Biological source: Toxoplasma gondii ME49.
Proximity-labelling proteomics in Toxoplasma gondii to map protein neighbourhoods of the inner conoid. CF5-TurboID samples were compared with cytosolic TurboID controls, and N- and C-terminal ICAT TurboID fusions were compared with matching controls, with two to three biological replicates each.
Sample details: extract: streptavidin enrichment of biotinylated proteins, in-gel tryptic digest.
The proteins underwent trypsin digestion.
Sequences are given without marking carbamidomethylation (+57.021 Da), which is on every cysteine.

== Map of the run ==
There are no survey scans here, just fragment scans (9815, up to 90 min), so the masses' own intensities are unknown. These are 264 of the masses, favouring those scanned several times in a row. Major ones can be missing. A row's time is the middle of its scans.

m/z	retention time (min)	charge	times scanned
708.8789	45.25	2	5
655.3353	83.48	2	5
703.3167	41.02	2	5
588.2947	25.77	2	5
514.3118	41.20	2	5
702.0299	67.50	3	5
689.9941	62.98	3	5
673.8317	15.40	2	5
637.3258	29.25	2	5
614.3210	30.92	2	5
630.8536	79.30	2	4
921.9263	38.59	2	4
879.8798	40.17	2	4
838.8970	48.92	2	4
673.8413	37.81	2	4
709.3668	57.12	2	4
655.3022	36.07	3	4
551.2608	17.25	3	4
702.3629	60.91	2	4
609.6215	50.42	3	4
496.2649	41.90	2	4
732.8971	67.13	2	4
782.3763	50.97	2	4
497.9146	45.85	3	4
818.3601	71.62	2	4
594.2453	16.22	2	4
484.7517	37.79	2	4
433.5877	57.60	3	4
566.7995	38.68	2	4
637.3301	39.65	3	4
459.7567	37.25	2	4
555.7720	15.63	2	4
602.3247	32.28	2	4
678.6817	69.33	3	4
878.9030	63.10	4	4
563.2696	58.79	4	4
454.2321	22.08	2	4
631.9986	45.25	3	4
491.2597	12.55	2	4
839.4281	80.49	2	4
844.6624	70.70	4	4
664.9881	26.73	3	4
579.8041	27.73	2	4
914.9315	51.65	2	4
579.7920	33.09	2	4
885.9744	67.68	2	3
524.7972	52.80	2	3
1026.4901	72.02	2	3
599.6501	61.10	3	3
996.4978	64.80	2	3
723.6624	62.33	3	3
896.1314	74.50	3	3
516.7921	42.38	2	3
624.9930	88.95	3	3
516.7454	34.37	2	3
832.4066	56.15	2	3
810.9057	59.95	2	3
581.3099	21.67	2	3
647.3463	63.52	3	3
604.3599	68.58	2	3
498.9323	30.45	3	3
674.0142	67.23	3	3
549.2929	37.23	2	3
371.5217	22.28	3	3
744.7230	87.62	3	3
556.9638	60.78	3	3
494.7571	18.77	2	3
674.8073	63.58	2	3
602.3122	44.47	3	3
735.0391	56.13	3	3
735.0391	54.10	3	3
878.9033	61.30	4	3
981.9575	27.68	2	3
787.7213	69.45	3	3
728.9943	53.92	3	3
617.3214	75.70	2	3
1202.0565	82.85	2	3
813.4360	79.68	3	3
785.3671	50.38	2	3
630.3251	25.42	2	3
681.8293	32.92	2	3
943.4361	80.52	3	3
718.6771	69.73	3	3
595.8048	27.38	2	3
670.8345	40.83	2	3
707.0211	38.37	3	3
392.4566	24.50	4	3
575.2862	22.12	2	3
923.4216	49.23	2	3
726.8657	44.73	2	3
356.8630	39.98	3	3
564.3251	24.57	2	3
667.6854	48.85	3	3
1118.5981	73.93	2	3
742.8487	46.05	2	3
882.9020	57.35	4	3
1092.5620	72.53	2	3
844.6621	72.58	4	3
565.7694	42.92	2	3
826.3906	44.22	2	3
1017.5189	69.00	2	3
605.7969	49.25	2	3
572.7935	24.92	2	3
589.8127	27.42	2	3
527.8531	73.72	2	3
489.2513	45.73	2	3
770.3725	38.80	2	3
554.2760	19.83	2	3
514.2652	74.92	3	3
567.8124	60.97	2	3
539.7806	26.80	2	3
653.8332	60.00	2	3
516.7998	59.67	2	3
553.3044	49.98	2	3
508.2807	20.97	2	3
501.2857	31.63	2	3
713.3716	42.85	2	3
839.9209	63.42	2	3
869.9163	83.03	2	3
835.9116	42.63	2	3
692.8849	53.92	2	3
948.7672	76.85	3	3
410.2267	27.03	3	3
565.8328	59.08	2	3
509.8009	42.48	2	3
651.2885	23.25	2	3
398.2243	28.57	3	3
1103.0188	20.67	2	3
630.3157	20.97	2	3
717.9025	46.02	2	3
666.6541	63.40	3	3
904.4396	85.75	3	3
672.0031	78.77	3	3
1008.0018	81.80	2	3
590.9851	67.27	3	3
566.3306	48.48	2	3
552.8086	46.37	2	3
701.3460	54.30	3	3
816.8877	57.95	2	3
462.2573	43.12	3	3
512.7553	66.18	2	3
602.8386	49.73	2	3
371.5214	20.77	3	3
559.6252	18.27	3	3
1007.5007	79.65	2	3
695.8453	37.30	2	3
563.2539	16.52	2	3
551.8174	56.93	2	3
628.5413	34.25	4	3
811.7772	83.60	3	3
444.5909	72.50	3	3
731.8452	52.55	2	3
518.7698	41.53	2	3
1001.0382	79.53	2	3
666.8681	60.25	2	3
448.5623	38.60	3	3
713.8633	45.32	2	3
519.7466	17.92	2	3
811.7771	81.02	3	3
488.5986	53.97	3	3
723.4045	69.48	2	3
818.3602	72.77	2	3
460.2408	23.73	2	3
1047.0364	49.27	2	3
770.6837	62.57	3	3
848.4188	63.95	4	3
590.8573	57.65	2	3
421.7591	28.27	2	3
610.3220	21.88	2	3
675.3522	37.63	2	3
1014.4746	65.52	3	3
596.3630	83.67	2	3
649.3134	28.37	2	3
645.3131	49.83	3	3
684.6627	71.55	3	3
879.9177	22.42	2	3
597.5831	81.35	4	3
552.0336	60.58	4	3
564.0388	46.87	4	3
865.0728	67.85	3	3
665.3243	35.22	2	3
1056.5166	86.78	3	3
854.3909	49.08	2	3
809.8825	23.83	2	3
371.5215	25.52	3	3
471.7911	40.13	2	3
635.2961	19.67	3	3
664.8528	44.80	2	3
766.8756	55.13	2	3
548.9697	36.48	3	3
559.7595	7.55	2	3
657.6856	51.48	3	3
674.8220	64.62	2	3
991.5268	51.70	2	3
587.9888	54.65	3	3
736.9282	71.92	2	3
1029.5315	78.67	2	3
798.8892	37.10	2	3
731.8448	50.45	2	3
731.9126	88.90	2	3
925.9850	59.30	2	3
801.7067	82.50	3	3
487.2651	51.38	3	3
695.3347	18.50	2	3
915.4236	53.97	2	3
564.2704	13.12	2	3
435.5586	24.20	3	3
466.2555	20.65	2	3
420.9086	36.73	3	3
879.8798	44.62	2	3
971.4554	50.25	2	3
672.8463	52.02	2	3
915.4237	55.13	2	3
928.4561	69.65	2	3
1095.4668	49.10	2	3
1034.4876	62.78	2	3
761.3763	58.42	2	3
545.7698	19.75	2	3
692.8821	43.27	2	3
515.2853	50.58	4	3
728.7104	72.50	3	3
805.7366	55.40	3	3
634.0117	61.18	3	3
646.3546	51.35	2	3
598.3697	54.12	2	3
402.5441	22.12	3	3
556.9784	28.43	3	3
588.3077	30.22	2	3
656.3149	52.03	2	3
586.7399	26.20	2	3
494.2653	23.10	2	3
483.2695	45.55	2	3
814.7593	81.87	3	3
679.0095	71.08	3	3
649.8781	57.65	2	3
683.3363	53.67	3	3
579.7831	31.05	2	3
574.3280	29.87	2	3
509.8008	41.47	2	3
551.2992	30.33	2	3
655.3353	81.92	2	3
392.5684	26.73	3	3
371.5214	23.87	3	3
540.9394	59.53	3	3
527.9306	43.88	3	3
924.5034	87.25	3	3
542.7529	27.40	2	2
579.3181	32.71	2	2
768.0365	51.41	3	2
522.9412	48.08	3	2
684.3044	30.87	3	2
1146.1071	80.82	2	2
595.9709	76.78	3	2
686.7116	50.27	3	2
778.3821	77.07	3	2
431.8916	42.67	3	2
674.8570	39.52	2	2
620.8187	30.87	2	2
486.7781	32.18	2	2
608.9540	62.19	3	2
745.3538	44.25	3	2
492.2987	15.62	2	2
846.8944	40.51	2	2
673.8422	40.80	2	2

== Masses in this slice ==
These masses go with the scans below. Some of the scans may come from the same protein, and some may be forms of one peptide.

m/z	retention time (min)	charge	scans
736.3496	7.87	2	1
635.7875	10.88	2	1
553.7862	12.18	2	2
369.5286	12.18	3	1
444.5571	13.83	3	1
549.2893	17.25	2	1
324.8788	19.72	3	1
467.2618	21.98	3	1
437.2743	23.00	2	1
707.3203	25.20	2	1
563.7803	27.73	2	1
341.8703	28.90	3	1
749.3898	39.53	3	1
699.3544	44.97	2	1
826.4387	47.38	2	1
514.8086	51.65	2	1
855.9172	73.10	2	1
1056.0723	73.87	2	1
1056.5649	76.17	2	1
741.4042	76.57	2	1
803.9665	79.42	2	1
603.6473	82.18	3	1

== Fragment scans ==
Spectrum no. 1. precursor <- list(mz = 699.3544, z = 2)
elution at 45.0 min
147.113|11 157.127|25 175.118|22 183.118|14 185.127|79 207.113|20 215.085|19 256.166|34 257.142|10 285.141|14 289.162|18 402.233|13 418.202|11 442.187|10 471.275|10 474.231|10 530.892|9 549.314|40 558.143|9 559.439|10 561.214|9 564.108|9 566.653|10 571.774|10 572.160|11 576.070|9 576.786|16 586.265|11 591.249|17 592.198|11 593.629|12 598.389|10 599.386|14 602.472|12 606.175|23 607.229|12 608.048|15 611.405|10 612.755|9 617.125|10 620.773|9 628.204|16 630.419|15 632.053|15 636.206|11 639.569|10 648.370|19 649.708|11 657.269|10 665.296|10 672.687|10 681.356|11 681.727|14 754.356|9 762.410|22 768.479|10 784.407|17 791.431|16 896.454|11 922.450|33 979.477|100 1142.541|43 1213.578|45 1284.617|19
Shortlist:
#1 IAAYGCNVFINR [99%]
From: CCT-beta (TGME49_243710, A0A125YLE3)
Peak annotations:
  175.118 y1+
  185.127 b2+
  256.166 b3+
  289.162 y2+
  549.314 y4+
  571.774 y9++
  922.450 y7+
  979.477 y8+
  1142.541 y9+
  1213.578 y10+
  1284.617 y11+

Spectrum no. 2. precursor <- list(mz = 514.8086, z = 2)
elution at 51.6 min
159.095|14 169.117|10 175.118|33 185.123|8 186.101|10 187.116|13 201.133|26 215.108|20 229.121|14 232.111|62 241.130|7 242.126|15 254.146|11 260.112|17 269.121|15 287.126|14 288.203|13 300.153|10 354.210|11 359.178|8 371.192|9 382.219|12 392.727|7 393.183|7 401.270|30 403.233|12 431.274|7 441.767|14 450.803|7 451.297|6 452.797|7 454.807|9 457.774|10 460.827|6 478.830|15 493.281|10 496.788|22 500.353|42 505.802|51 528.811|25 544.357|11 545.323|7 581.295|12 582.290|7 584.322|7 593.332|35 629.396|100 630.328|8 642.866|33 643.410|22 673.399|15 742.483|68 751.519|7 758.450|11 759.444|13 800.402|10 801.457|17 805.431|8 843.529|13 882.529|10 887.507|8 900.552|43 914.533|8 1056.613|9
Shortlist:
#1 GAGTLEVLLR [99%]
From: AMP-binding enzyme (TGME49_224890, S8F0J5)
Peak annotations:
  175.118 y1+
  269.121 b4-H2O+
  288.203 y2+
  441.767 y8-H2O++
  500.353 y4+
  505.802 p-H2O++
  629.396 y5+
  742.483 y6+
  843.529 y7+
  882.529 y8-H2O+
  900.552 y8+

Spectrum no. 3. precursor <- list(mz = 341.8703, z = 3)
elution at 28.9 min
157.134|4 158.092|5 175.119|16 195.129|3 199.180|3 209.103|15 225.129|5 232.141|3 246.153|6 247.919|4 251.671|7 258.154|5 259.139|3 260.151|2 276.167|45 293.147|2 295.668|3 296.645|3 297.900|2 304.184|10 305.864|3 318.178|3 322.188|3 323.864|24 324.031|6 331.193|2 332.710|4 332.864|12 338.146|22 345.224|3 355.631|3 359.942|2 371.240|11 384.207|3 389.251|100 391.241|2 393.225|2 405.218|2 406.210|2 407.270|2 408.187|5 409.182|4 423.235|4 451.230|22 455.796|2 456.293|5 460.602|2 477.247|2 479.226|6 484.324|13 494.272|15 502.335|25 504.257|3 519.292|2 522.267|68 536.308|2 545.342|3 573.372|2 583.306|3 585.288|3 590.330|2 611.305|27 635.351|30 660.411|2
Shortlist:
#1 AHELALLTR [99%]
From: AP2 domain transcription factor AP2IX-8 (AP2IX8, S8EVH8)
Peak annotations:
  158.092 y1-NH3+
  175.119 y1+
  195.129 y3++
  209.103 b2+
  251.671 y4++
  258.154 y2-H2O+
  259.139 y2-NH3+
  276.167 y2+
  318.178 b6++
  338.146 b3+
  371.240 y3-H2O+
  389.251 y3+
  423.235 a4+
  451.230 b4+
  484.324 y4-H2O+
  494.272 a5+
  502.335 y4+
  504.257 b5-H2O+
  522.267 b5+
  573.372 y5+
  635.351 b6+

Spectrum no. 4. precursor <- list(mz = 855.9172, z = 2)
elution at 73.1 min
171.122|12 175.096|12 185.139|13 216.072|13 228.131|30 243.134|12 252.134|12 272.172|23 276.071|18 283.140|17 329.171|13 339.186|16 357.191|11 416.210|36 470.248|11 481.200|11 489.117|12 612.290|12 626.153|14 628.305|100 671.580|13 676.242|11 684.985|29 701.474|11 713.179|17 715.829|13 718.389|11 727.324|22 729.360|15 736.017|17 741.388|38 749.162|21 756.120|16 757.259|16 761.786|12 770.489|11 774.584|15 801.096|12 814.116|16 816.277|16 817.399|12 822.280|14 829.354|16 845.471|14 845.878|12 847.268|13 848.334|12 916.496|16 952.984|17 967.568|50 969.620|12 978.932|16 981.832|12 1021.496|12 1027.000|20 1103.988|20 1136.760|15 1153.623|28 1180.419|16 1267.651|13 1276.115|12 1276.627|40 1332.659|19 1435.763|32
Shortlist:
#1 DCPANWLLLPDGSPR [90%]
From: AP2 domain transcription factor AP2IX-8 (AP2IX8, S8EVH8)
Peak annotations:
  272.172 y2+
  283.140 int. PAN
  628.305 y6+
  718.389 y13++
  741.388 y7+
  1435.763 y13+

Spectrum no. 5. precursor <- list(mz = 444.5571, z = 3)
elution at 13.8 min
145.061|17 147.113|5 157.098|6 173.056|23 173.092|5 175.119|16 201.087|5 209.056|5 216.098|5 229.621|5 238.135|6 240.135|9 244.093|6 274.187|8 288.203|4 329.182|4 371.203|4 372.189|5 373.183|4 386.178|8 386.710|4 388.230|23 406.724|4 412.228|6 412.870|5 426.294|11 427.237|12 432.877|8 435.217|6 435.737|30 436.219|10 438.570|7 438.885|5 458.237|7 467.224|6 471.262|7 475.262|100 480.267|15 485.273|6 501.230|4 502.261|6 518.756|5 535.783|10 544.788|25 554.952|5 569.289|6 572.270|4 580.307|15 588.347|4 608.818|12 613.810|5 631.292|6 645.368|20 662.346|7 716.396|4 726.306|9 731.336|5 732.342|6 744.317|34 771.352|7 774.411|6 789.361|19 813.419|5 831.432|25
Shortlist:
#1 DGAEKGEGLSNVR [99%]
From: AP2 domain transcription factor AP2IX-8 (AP2IX8, S8EVH8)
Peak annotations:
  145.061 a2+
  173.056 b2+
  173.092 int. AE-CO
  175.119 y1+
  201.087 int. AE
  216.098 a3+
  229.621 y4-NH3++
  238.135 y4++
  244.093 b3+
  274.187 y2+
  329.182 int. AEK
  371.203 y3-NH3+
  372.189 int. KGEG
  388.230 y3+
  438.885 p-NH3+++
  458.237 y4-NH3+
  471.262 y9-H2O++
  475.262 y4+
  480.267 y9++
  501.230 b5+
  535.783 y10-H2O++
  544.788 y10++
  580.307 y11++
  588.347 y5+
  608.818 y12++
  645.368 y6+
  726.306 b8-H2O+
  744.317 b8+
  774.411 y7+
  813.419 y8-H2O+
  831.432 y8+

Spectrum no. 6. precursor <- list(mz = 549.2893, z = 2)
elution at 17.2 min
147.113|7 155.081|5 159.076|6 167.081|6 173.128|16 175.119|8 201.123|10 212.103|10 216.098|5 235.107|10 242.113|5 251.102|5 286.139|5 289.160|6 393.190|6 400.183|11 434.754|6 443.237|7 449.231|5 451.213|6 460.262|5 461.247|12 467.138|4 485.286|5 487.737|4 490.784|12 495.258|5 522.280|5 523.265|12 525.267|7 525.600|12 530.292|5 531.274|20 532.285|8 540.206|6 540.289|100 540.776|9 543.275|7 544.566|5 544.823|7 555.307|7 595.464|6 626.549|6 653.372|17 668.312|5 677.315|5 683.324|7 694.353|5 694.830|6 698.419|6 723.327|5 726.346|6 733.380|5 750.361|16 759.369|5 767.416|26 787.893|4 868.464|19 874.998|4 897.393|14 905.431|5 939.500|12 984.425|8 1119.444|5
Shortlist:
#1 ASATNLPNGPR [99%]
From: mRNA export protein (TGME49_272350, A0A125YTD6)
Peak annotations:
  155.081 int. GP
  159.076 b2+
  175.119 y1+
  212.103 b3-H2O+
  216.098 int. TN
  443.237 y4+
  461.247 y9-H2O++
  523.265 y5-NH3+
  540.289 y5+
  540.776 p-NH3++
  653.372 y6+
  767.416 y7+
  868.464 y8+
  939.500 y9+
Likely interfering peptide: LSSSCAVMSR, 2+, precursor 549.26. Ions: b2+ 201.123, y3+ 393.190, y6+ 723.327, y8+ 897.393, y9+ 984.425

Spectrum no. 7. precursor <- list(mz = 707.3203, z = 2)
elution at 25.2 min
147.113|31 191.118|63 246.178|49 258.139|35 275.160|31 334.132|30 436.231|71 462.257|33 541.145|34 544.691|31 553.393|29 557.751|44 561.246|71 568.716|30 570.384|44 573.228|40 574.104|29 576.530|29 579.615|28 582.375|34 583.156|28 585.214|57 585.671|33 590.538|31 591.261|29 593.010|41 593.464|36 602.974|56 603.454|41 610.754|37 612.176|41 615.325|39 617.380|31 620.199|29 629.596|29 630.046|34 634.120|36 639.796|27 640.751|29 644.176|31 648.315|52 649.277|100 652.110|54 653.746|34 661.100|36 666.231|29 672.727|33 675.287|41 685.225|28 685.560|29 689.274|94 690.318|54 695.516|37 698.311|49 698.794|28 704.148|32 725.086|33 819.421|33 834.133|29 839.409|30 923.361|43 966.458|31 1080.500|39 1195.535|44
Shortlist:
#1 AFDNM[Oxidation]GNSVTDVK [99%]
From: mRNA export protein (TGME49_272350, A0A125YTD6)
Peak annotations:
  147.113 y1+
  191.118 a2+
  462.257 y4+
  698.311 p-H2O++
  819.421 y8+
  966.458 y9+
  1080.500 y10+
  1195.535 y11+

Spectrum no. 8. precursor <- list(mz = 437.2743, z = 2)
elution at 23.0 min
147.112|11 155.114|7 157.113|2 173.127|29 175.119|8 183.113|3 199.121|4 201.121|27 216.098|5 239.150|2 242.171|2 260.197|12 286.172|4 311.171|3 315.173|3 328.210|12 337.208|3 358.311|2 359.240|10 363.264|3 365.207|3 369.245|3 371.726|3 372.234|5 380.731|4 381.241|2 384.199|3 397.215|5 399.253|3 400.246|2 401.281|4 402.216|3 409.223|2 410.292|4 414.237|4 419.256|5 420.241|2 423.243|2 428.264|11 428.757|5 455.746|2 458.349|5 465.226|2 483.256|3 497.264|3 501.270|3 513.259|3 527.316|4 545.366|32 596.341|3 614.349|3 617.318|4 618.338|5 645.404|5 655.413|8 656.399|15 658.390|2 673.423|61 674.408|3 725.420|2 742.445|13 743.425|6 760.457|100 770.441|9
Shortlist:
#1 LSQSVVLK [99%]
From: CCT-theta (TGME49_287500, S8F8T7)
Peak annotations:
  147.112 y1+
  173.127 a2+
  183.113 b2-H2O+
  201.121 b2+
  216.098 int. SQ
  260.197 y2+
  311.171 b3-H2O+
  328.210 y6-H2O++
  371.726 y7-H2O++
  380.731 y7++
  414.237 int. QSVV
  428.264 p-H2O++
  428.757 p-NH3++
  545.366 y5+
  596.341 b6-H2O+
  614.349 b6+
  655.413 y6-H2O+
  656.399 y6-NH3+
  673.423 y6+
  742.445 y7-H2O+
  743.425 y7-NH3+
  760.457 y7+

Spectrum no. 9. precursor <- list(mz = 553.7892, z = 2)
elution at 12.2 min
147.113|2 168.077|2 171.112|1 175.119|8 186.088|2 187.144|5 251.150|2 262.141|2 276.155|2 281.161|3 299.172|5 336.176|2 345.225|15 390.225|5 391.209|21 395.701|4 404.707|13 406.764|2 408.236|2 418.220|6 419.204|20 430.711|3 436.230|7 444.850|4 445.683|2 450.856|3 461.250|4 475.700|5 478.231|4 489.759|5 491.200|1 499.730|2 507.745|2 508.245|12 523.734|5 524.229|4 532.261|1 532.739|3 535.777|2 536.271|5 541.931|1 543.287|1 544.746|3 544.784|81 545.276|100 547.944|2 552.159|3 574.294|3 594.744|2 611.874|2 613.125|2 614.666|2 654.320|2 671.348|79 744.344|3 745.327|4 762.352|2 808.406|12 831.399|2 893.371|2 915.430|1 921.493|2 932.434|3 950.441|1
Shortlist:
#1 QGLHPNDVAR [99%]
From: CCT-theta (TGME49_287500, S8F8T7)
Peak annotations:
  168.077 b2-H2O+
  171.112 int. GL
  175.119 y1+
  186.088 b2+
  251.150 int. LH
  281.161 b3-H2O+
  299.172 b3+
  336.176 y6++
  345.225 y3+
  395.701 y7-H2O++
  404.707 y7++
  408.236 a4+
  418.220 b4-H2O+
  419.204 b4-NH3+
  436.230 b4+
  461.250 y8++
  489.759 y9++
  544.784 p-H2O++
  545.276 p-NH3++
  574.294 y5+
  654.320 y6-NH3+
  671.348 y6+
  744.344 b7-H2O+
  745.327 b7-NH3+
  762.352 b7+
  808.406 y7+
  915.430 b9-NH3+
  921.493 y8+

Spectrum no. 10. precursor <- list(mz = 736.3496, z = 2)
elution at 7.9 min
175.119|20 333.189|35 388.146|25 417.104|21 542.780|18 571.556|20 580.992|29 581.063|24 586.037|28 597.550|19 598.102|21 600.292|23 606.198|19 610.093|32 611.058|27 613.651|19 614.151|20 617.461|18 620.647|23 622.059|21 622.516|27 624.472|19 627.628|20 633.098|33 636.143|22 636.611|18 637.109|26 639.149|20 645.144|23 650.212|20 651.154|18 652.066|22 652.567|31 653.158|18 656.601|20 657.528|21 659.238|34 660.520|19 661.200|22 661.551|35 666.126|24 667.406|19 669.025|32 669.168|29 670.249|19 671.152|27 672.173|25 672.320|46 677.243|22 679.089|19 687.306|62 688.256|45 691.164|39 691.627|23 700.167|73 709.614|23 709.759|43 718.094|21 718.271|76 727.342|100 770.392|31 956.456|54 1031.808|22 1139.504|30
Shortlist:
#1 GAGSDKGEGATAHGTR [90%]
From: AP2 domain transcription factor AP2IX-8 (AP2IX8, S8EVH8)
Peak annotations:
  175.119 y1+
  333.189 y3+
  388.146 b5+
  542.780 y11++
  600.292 y12++
  672.320 y14++
  727.342 p-H2O++
  770.392 y8+
  956.456 y10+
  1139.504 b13+

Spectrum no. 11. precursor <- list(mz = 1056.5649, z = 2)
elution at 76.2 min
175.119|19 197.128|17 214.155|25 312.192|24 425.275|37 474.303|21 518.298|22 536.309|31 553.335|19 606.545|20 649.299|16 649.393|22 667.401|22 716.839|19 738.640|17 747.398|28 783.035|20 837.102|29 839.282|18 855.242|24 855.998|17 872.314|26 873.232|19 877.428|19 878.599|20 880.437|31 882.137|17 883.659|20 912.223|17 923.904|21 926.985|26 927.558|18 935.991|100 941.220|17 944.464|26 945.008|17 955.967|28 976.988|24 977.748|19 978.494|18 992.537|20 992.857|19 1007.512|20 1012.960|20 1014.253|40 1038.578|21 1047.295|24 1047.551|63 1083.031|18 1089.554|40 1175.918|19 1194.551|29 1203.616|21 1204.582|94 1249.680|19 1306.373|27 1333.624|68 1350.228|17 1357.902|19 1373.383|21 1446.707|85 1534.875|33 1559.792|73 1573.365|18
Shortlist:
#1 QIPTIILEN[Deamidated]GGLDSADIVSR [99%]
From: CCT-beta (TGME49_243710, A0A125YLE3)
Peak annotations:
  175.119 y1+
  214.155 a2+
  312.192 int. IPT
  425.275 int. IPTI
  474.303 y4+
  536.309 b5-NH3+
  553.335 b5+
  649.393 b6-NH3+
  667.401 int. PTIILE
  747.398 y7+
  926.985 y18-H2O++
  935.991 y18++
  992.537 y19++
  1047.551 p-H2O++
  1089.554 y11+
  1204.582 y12+
  1333.624 y13+
  1446.707 y14+
  1559.792 y15+

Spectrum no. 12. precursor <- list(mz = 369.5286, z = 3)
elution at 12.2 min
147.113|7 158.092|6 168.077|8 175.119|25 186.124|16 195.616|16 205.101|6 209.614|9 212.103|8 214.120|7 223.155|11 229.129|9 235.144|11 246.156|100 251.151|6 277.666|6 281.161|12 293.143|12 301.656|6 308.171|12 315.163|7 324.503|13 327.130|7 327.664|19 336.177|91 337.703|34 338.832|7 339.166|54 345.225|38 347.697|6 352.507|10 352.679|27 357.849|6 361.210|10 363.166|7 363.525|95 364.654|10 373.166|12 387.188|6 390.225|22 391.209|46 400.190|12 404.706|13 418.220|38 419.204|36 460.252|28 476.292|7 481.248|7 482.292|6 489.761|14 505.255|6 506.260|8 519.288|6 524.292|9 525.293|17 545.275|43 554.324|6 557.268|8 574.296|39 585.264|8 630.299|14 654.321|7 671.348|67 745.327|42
Same neutral mass as scan 9, at another charge and at about the same time. The peaks in common include scan 9's y1+, y3+, y5+, y6+, y6++, y7++ and y9++.
Shortlist:
#1 QGLHPNDVAR [99%]
From: CCT-theta (TGME49_287500, S8F8T7)
Peak annotations:
  158.092 a2+
  168.077 b2-H2O+
  175.119 y1+
  209.614 b4-H2O++
  212.103 int. PN
  223.155 int. LH-CO
  229.129 y2-NH3+
  246.156 y2+
  251.151 int. LH
  281.161 b3-H2O+
  308.171 int. GLH
  315.163 b6-H2O++
  327.130 int. PND
  327.664 y6-NH3++
  336.177 y6++
  345.225 y3+
  363.525 p-H2O+++
  373.166 b7-NH3++
  404.706 y7++
  418.220 b4-H2O+
  419.204 b4-NH3+
  460.252 y4+
  481.248 y9-NH3++
  489.761 y9++
  557.268 y5-NH3+
  574.296 y5+
  630.299 b6-NH3+
  654.321 y6-NH3+
  671.348 y6+
  745.327 b7-NH3+

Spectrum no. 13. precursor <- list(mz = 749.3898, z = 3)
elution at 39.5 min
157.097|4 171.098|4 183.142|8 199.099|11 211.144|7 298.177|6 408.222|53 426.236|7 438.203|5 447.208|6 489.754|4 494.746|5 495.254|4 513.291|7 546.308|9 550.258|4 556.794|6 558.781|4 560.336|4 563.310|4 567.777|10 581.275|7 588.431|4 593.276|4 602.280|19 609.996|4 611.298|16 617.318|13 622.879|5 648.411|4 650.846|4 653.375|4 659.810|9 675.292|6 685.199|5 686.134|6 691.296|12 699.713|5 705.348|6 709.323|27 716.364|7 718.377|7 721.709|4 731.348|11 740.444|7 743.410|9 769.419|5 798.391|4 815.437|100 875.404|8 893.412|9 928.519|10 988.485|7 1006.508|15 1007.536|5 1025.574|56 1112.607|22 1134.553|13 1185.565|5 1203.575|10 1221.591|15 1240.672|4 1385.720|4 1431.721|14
Shortlist:
#1 EGSVHAQPSLQSPLPTAGTVNR [90%]
From: AP2 domain transcription factor AP2IX-8 (AP2IX8, S8EVH8)
Peak annotations:
  211.144 int. PL
  298.177 int. PSL
  408.222 y8++
  426.236 int. QPSL
  438.203 b9-H2O++
  447.208 b9++
  494.746 b10-H2O++
  513.291 y10++
  558.781 b11-H2O++
  567.777 b11++
  581.275 b6+
  611.298 b12++
  709.323 b7+
  716.364 b14++
  718.377 y7+
  769.419 y15++
  815.437 y8+
  875.404 b9-H2O+
  893.412 b9+
  928.519 y9+
  988.485 b10-H2O+
  1025.574 y10+
  1112.607 y11+
  1134.553 b11+
  1203.575 b12-H2O+
  1221.591 b12+
  1240.672 y12+
  1431.721 b14+

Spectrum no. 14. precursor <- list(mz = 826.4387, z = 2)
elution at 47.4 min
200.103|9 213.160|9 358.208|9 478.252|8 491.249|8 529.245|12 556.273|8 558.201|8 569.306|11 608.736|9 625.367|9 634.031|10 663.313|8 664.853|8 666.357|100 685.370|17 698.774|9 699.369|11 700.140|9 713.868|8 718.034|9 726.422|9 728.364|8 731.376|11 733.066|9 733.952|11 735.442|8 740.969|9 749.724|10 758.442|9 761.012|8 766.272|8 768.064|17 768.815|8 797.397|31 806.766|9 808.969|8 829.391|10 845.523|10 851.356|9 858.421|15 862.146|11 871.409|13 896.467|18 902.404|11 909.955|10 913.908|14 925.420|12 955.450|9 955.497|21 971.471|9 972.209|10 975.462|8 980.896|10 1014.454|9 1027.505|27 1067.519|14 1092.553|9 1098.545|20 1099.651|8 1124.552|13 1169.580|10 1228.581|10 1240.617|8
Shortlist:
#1 LVAQAAAMVMPPNNPK [99%]
From: CCT-theta (TGME49_287500, S8F8T7)
Peak annotations:
  213.160 b2+
  358.208 y3+
  569.306 y5+
  625.367 b7+
  666.357 y6+
  797.397 y7+
  896.467 y8+
  1027.505 y9+
  1098.545 y10+
  1169.580 y11+
  1240.617 y12+

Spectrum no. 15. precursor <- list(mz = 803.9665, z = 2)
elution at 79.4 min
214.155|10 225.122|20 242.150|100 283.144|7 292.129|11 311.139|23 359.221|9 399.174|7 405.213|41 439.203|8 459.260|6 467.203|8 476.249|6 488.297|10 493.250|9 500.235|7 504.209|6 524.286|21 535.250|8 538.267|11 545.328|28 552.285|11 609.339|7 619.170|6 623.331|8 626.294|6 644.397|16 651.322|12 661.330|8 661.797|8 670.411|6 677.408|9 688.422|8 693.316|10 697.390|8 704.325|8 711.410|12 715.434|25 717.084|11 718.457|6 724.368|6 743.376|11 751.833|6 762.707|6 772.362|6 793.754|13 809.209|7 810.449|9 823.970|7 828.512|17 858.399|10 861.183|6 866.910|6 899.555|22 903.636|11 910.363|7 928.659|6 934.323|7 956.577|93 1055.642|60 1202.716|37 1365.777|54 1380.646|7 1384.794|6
Shortlist:
#1 LQYFVGAIAVGELVK [99%]
From: CCT-beta (TGME49_243710, A0A125YLE3)
Peak annotations:
  214.155 a2+
  225.122 b2-NH3+
  242.150 b2+
  283.144 int. YF-CO
  292.129 int. QY
  311.139 int. YF
  405.213 b3+
  524.286 a4+
  535.250 b4-NH3+
  538.267 int. QYFV
  545.328 y5+
  552.285 b4+
  644.397 y6+
  715.434 y7+
  828.512 y8+
  899.555 y9+
  956.577 y10+
  1055.642 y11+
  1202.716 y12+
  1365.777 y13+

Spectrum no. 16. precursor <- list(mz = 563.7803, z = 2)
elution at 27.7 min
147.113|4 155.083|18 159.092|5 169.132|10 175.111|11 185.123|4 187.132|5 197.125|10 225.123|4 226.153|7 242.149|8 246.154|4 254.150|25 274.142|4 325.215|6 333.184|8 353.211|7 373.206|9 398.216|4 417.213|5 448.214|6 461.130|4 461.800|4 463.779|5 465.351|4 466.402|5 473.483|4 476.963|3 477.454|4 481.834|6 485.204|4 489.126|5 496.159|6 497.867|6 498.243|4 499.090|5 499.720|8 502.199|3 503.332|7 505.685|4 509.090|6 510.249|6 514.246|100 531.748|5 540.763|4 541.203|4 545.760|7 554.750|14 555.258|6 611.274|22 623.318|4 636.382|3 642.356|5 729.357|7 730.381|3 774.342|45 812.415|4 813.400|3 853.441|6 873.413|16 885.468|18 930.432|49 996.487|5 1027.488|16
Shortlist:
#1 VPGVYYDSAR [99%]
From: AP2 domain transcription factor AP2IX-8 (AP2IX8, S8EVH8)
Peak annotations:
  155.083 int. PG
  169.132 a2+
  197.125 b2+
  226.153 a3+
  246.154 y2+
  254.150 b3+
  333.184 y3+
  417.213 int. PGVY
  448.214 y4+
  514.246 y9++
  555.258 p-NH3++
  611.274 y5+
  774.342 y6+
  873.413 y7+
  930.432 y8+
  1027.488 y9+

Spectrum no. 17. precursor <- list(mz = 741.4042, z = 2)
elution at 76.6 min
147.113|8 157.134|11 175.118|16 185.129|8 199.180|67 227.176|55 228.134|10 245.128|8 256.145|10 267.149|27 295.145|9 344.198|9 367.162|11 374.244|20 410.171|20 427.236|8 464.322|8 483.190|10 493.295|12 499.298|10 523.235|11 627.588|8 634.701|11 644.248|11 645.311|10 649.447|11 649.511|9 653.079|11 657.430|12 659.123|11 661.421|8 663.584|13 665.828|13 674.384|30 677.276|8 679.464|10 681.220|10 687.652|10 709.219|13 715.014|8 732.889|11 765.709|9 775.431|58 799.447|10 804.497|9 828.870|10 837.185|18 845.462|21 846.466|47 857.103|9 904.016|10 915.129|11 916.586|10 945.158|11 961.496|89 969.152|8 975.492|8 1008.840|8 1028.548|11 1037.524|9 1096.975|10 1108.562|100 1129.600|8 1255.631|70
Shortlist:
#1 LLFFDATTGELVR [99%]
From: WD domain, G-beta repeat-containing protein (TGME49_255870, A0A125YWZ7)
Peak annotations:
  175.118 y1+
  199.180 a2+
  227.176 b2+
  267.149 int. FF-CO
  295.145 int. FF
  374.244 b3+
  410.171 int. FFD
  674.384 y6+
  732.889 p-NH3++
  775.431 y7+
  846.466 y8+
  961.496 y9+
  1108.562 y10+
  1255.631 y11+

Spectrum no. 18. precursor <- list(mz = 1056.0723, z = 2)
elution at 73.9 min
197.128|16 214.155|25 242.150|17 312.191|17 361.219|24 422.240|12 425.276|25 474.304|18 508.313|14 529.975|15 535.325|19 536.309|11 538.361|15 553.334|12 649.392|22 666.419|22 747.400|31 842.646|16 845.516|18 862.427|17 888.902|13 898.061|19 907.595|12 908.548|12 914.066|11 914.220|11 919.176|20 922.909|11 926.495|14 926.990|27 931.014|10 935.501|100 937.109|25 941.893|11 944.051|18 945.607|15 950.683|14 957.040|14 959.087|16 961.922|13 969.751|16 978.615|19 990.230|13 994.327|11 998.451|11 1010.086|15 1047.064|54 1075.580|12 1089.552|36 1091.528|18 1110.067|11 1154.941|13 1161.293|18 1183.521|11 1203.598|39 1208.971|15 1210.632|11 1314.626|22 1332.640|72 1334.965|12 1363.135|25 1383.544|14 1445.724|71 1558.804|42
Compared with scan 11, the neutral mass is about 0.99 Da lighter. Recurring here: scan 11's b5+, y4+, y7+ and y11+. Shifted by that mass, divided by the ion's charge: scan 11's y12+ to 1203.598, y13+ to 1332.640, y14+ to 1445.724, y15+ to 1558.804, y18++ to 935.501.
Shortlist:
#1 QIPTIILENGGLDSADIVSR [99%]
From: CCT-beta (TGME49_243710, A0A125YLE3)
Peak annotations:
  214.155 a2+
  242.150 b2+
  312.191 int. IPT
  361.219 y3+
  422.240 b4-H2O+
  425.276 int. IPTI
  474.304 y4+
  535.325 b5-H2O+
  536.309 b5-NH3+
  538.361 int. PTIIL
  553.334 b5+
  649.392 b6-NH3+
  666.419 b6+
  747.400 y7+
  862.427 y8+
  908.548 b8+
  926.495 y18-H2O++
  926.990 y18-NH3++
  935.501 y18++
  1047.064 p-H2O++
  1089.552 y11+
  1203.598 y12+
  1314.626 y13-H2O+
  1332.640 y13+
  1445.724 y14+
  1558.804 y15+

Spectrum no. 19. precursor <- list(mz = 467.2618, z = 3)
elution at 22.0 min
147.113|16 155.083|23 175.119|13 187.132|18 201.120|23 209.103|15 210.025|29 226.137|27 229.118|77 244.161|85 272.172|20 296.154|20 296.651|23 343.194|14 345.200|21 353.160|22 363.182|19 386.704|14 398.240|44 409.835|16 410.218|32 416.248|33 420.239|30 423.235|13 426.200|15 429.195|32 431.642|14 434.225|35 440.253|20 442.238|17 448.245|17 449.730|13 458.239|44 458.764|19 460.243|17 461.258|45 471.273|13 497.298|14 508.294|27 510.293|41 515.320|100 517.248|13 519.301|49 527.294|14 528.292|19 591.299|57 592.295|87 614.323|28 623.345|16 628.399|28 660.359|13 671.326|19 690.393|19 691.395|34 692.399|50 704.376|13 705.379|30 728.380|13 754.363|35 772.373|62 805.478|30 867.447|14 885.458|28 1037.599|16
Shortlist:
#1 GPAHPPGGTLVATPK [99%]
From: AP2 domain transcription factor AP2IX-8 (AP2IX8, S8EVH8)
Peak annotations:
  147.113 y1+
  155.083 b2+
  209.103 int. AH
  244.161 y2+
  363.182 b4+
  398.240 y4-H2O+
  416.248 y4+
  434.225 b10-H2O++
  461.258 p-H2O+++
  510.293 y11-H2O++
  515.320 y5+
  519.301 y11++
  528.292 b12++
  623.345 y13++
  628.399 y6+
  671.326 b8+
  754.363 b9-H2O+
  772.373 b9+
  867.447 b10-H2O+
  885.458 b10+
  1037.599 y11+

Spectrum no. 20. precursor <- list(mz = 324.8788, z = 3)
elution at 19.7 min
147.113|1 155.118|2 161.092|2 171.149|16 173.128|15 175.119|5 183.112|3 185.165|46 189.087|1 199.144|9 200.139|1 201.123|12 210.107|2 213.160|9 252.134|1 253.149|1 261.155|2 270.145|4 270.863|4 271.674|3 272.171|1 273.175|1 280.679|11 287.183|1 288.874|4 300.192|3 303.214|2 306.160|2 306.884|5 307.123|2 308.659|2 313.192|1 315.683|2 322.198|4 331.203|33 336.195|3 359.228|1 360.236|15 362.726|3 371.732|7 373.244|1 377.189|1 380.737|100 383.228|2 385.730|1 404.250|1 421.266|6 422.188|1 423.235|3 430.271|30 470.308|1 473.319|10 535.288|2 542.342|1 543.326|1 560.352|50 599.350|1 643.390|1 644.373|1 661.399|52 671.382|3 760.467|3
Shortlist:
#1 LVVTSLGKR [99%]
From: CCT-theta (TGME49_287500, S8F8T7)
Peak annotations:
  161.092 int. TS-CO
  171.149 int. VV-CO
  173.128 int. VT-CO
  175.119 y1+
  183.112 int. VT-H2O
  185.165 a2+
  189.087 int. TS
  199.144 int. VV
  201.123 int. VT
  213.160 b2+
  271.674 y5-H2O++
  280.679 y5++
  287.183 y8+++
  300.192 int. VVT
  303.214 y2+
  322.198 y6-H2O++
  331.203 y6++
  360.236 y3+
  371.732 y7-H2O++
  380.737 y7++
  421.266 y8-H2O++
  430.271 y8++
  473.319 y4+
  542.342 y5-H2O+
  543.326 y5-NH3+
  560.352 y5+
  643.390 y6-H2O+
  644.373 y6-NH3+
  661.399 y6+
  760.467 y7+

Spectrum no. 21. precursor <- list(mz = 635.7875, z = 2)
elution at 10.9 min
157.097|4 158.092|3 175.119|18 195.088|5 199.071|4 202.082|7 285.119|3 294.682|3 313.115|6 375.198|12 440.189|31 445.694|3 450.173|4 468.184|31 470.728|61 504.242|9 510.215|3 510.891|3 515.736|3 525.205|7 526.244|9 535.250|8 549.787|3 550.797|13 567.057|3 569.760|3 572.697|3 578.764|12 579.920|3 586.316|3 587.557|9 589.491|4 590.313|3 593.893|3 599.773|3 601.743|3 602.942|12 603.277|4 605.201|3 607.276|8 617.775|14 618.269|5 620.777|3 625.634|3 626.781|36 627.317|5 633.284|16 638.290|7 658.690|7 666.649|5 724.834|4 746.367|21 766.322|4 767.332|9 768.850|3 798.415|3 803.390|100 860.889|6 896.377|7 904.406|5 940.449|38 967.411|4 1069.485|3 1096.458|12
Shortlist:
#1 GGSEHGLEEAER [99%]
From: CCT-beta (TGME49_243710, A0A125YLE3)
Peak annotations:
  158.092 y1-NH3+
  175.119 y1+
  195.088 int. HG
  202.082 b3+
  313.115 b4-H2O+
  375.198 y3+
  440.189 a5+
  450.173 b5-H2O+
  468.184 b5+
  470.728 y8++
  504.242 y4+
  525.205 b6+
  526.244 y9-H2O++
  535.250 y9++
  569.760 y10-H2O++
  578.764 y10++
  607.276 y11++
  626.781 p-H2O++
  633.284 y5+
  638.290 b7+
  746.367 y6+
  767.332 b8+
  803.390 y7+
  896.377 b9+
  940.449 y8+
  967.411 b10+
  1069.485 y9+
  1096.458 b11+

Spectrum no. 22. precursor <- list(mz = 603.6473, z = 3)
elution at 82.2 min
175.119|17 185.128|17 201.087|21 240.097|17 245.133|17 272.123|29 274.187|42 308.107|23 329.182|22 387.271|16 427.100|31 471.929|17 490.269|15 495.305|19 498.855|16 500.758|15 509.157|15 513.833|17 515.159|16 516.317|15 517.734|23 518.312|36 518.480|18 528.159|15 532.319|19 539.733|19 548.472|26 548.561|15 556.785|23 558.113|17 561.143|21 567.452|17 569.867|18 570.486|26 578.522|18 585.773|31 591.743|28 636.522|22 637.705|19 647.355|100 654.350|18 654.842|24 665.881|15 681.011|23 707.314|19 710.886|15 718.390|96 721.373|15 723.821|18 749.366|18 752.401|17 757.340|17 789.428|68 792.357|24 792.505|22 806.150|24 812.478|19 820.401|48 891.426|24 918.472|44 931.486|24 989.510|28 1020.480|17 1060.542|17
Shortlist:
#1 LSQICFAAEAAEMIVR [90%]
From: CCT-beta (TGME49_243710, A0A125YLE3)
Peak annotations:
  175.119 y1+
  272.123 int. AAE
  274.187 y2+
  329.182 b3+
  387.271 y3+
  518.312 y4+
  647.355 y5+
  718.390 y6+
  721.373 a6+
  749.366 b6+
  789.428 y7+
  820.401 b7+
  918.472 y8+
  989.510 y9+
  1020.480 b9+
  1060.542 y10+

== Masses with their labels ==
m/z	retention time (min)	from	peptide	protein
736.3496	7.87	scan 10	GAGSDKGEGATAHGTR	AP2IX8
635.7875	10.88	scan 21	GGSEHGLEEAER	CCT-beta (A0A125YLE3)
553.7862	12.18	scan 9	QGLHPNDVAR	CCT-theta (S8F8T7)
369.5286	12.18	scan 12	QGLHPNDVAR	CCT-theta (S8F8T7)
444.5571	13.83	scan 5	DGAEKGEGLSNVR	AP2IX8
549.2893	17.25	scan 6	ASATNLPNGPR	mRNA export protein (A0A125YTD6)
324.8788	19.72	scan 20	LVVTSLGKR	CCT-theta (S8F8T7)
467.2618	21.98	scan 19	GPAHPPGGTLVATPK	AP2IX8
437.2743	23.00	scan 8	LSQSVVLK	CCT-theta (S8F8T7)
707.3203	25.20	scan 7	AFDNM[Oxidation]GNSVTDVK	mRNA export protein (A0A125YTD6)
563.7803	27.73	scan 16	VPGVYYDSAR	AP2IX8
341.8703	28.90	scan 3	AHELALLTR	AP2IX8
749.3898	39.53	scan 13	EGSVHAQPSLQSPLPTAGTVNR	AP2IX8
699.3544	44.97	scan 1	IAAYGCNVFINR	CCT-beta (A0A125YLE3)
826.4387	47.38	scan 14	LVAQAAAMVMPPNNPK	CCT-theta (S8F8T7)
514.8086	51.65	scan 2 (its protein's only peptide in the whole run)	GAGTLEVLLR	AMP-binding enzyme (S8F0J5) (rests on one peptide)
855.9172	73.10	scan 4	DCPANWLLLPDGSPR	AP2IX8
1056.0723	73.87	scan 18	QIPTIILENGGLDSADIVSR	CCT-beta (A0A125YLE3)
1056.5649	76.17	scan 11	QIPTIILEN[Deamidated]GGLDSADIVSR	CCT-beta (A0A125YLE3)
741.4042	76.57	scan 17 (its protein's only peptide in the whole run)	LLFFDATTGELVR	WD domain, G-beta repeat-containing protein (A0A125YWZ7) (rests on one peptide)
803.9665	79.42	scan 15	LQYFVGAIAVGELVK	CCT-beta (A0A125YLE3)
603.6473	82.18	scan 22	LSQICFAAEAAEMIVR	CCT-beta (A0A125YLE3)

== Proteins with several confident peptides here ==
- Scans 1, 11, 15, 18, 21 and 22: 5 peptides of CCT-beta (TGME49_243710, A0A125YLE3). These scans cover residues 25-39, 285-296, 380-391, 482-501 and 538-553 of its 568 residues.
- Scans 3, 4, 5, 10, 13, 16 and 19: 7 peptides of AP2 domain transcription factor AP2IX-8 (AP2IX8, S8EVH8). These scans cover residues 420-441, 550-564, 685-694, 722-730, 774-786, 980-995 and 1335-1349 of its 1753 residues.
- Scans 6 and 7: 2 peptides of mRNA export protein (TGME49_272350, A0A125YTD6). These scans cover residues 27-37 and 311-323 of its 375 residues.
- Scans 8, 9, 12, 14 and 20: 4 peptides of CCT-theta (TGME49_287500, S8F8T7). These scans cover residues 52-60, 118-127, 179-194 and 211-218 of its 556 residues.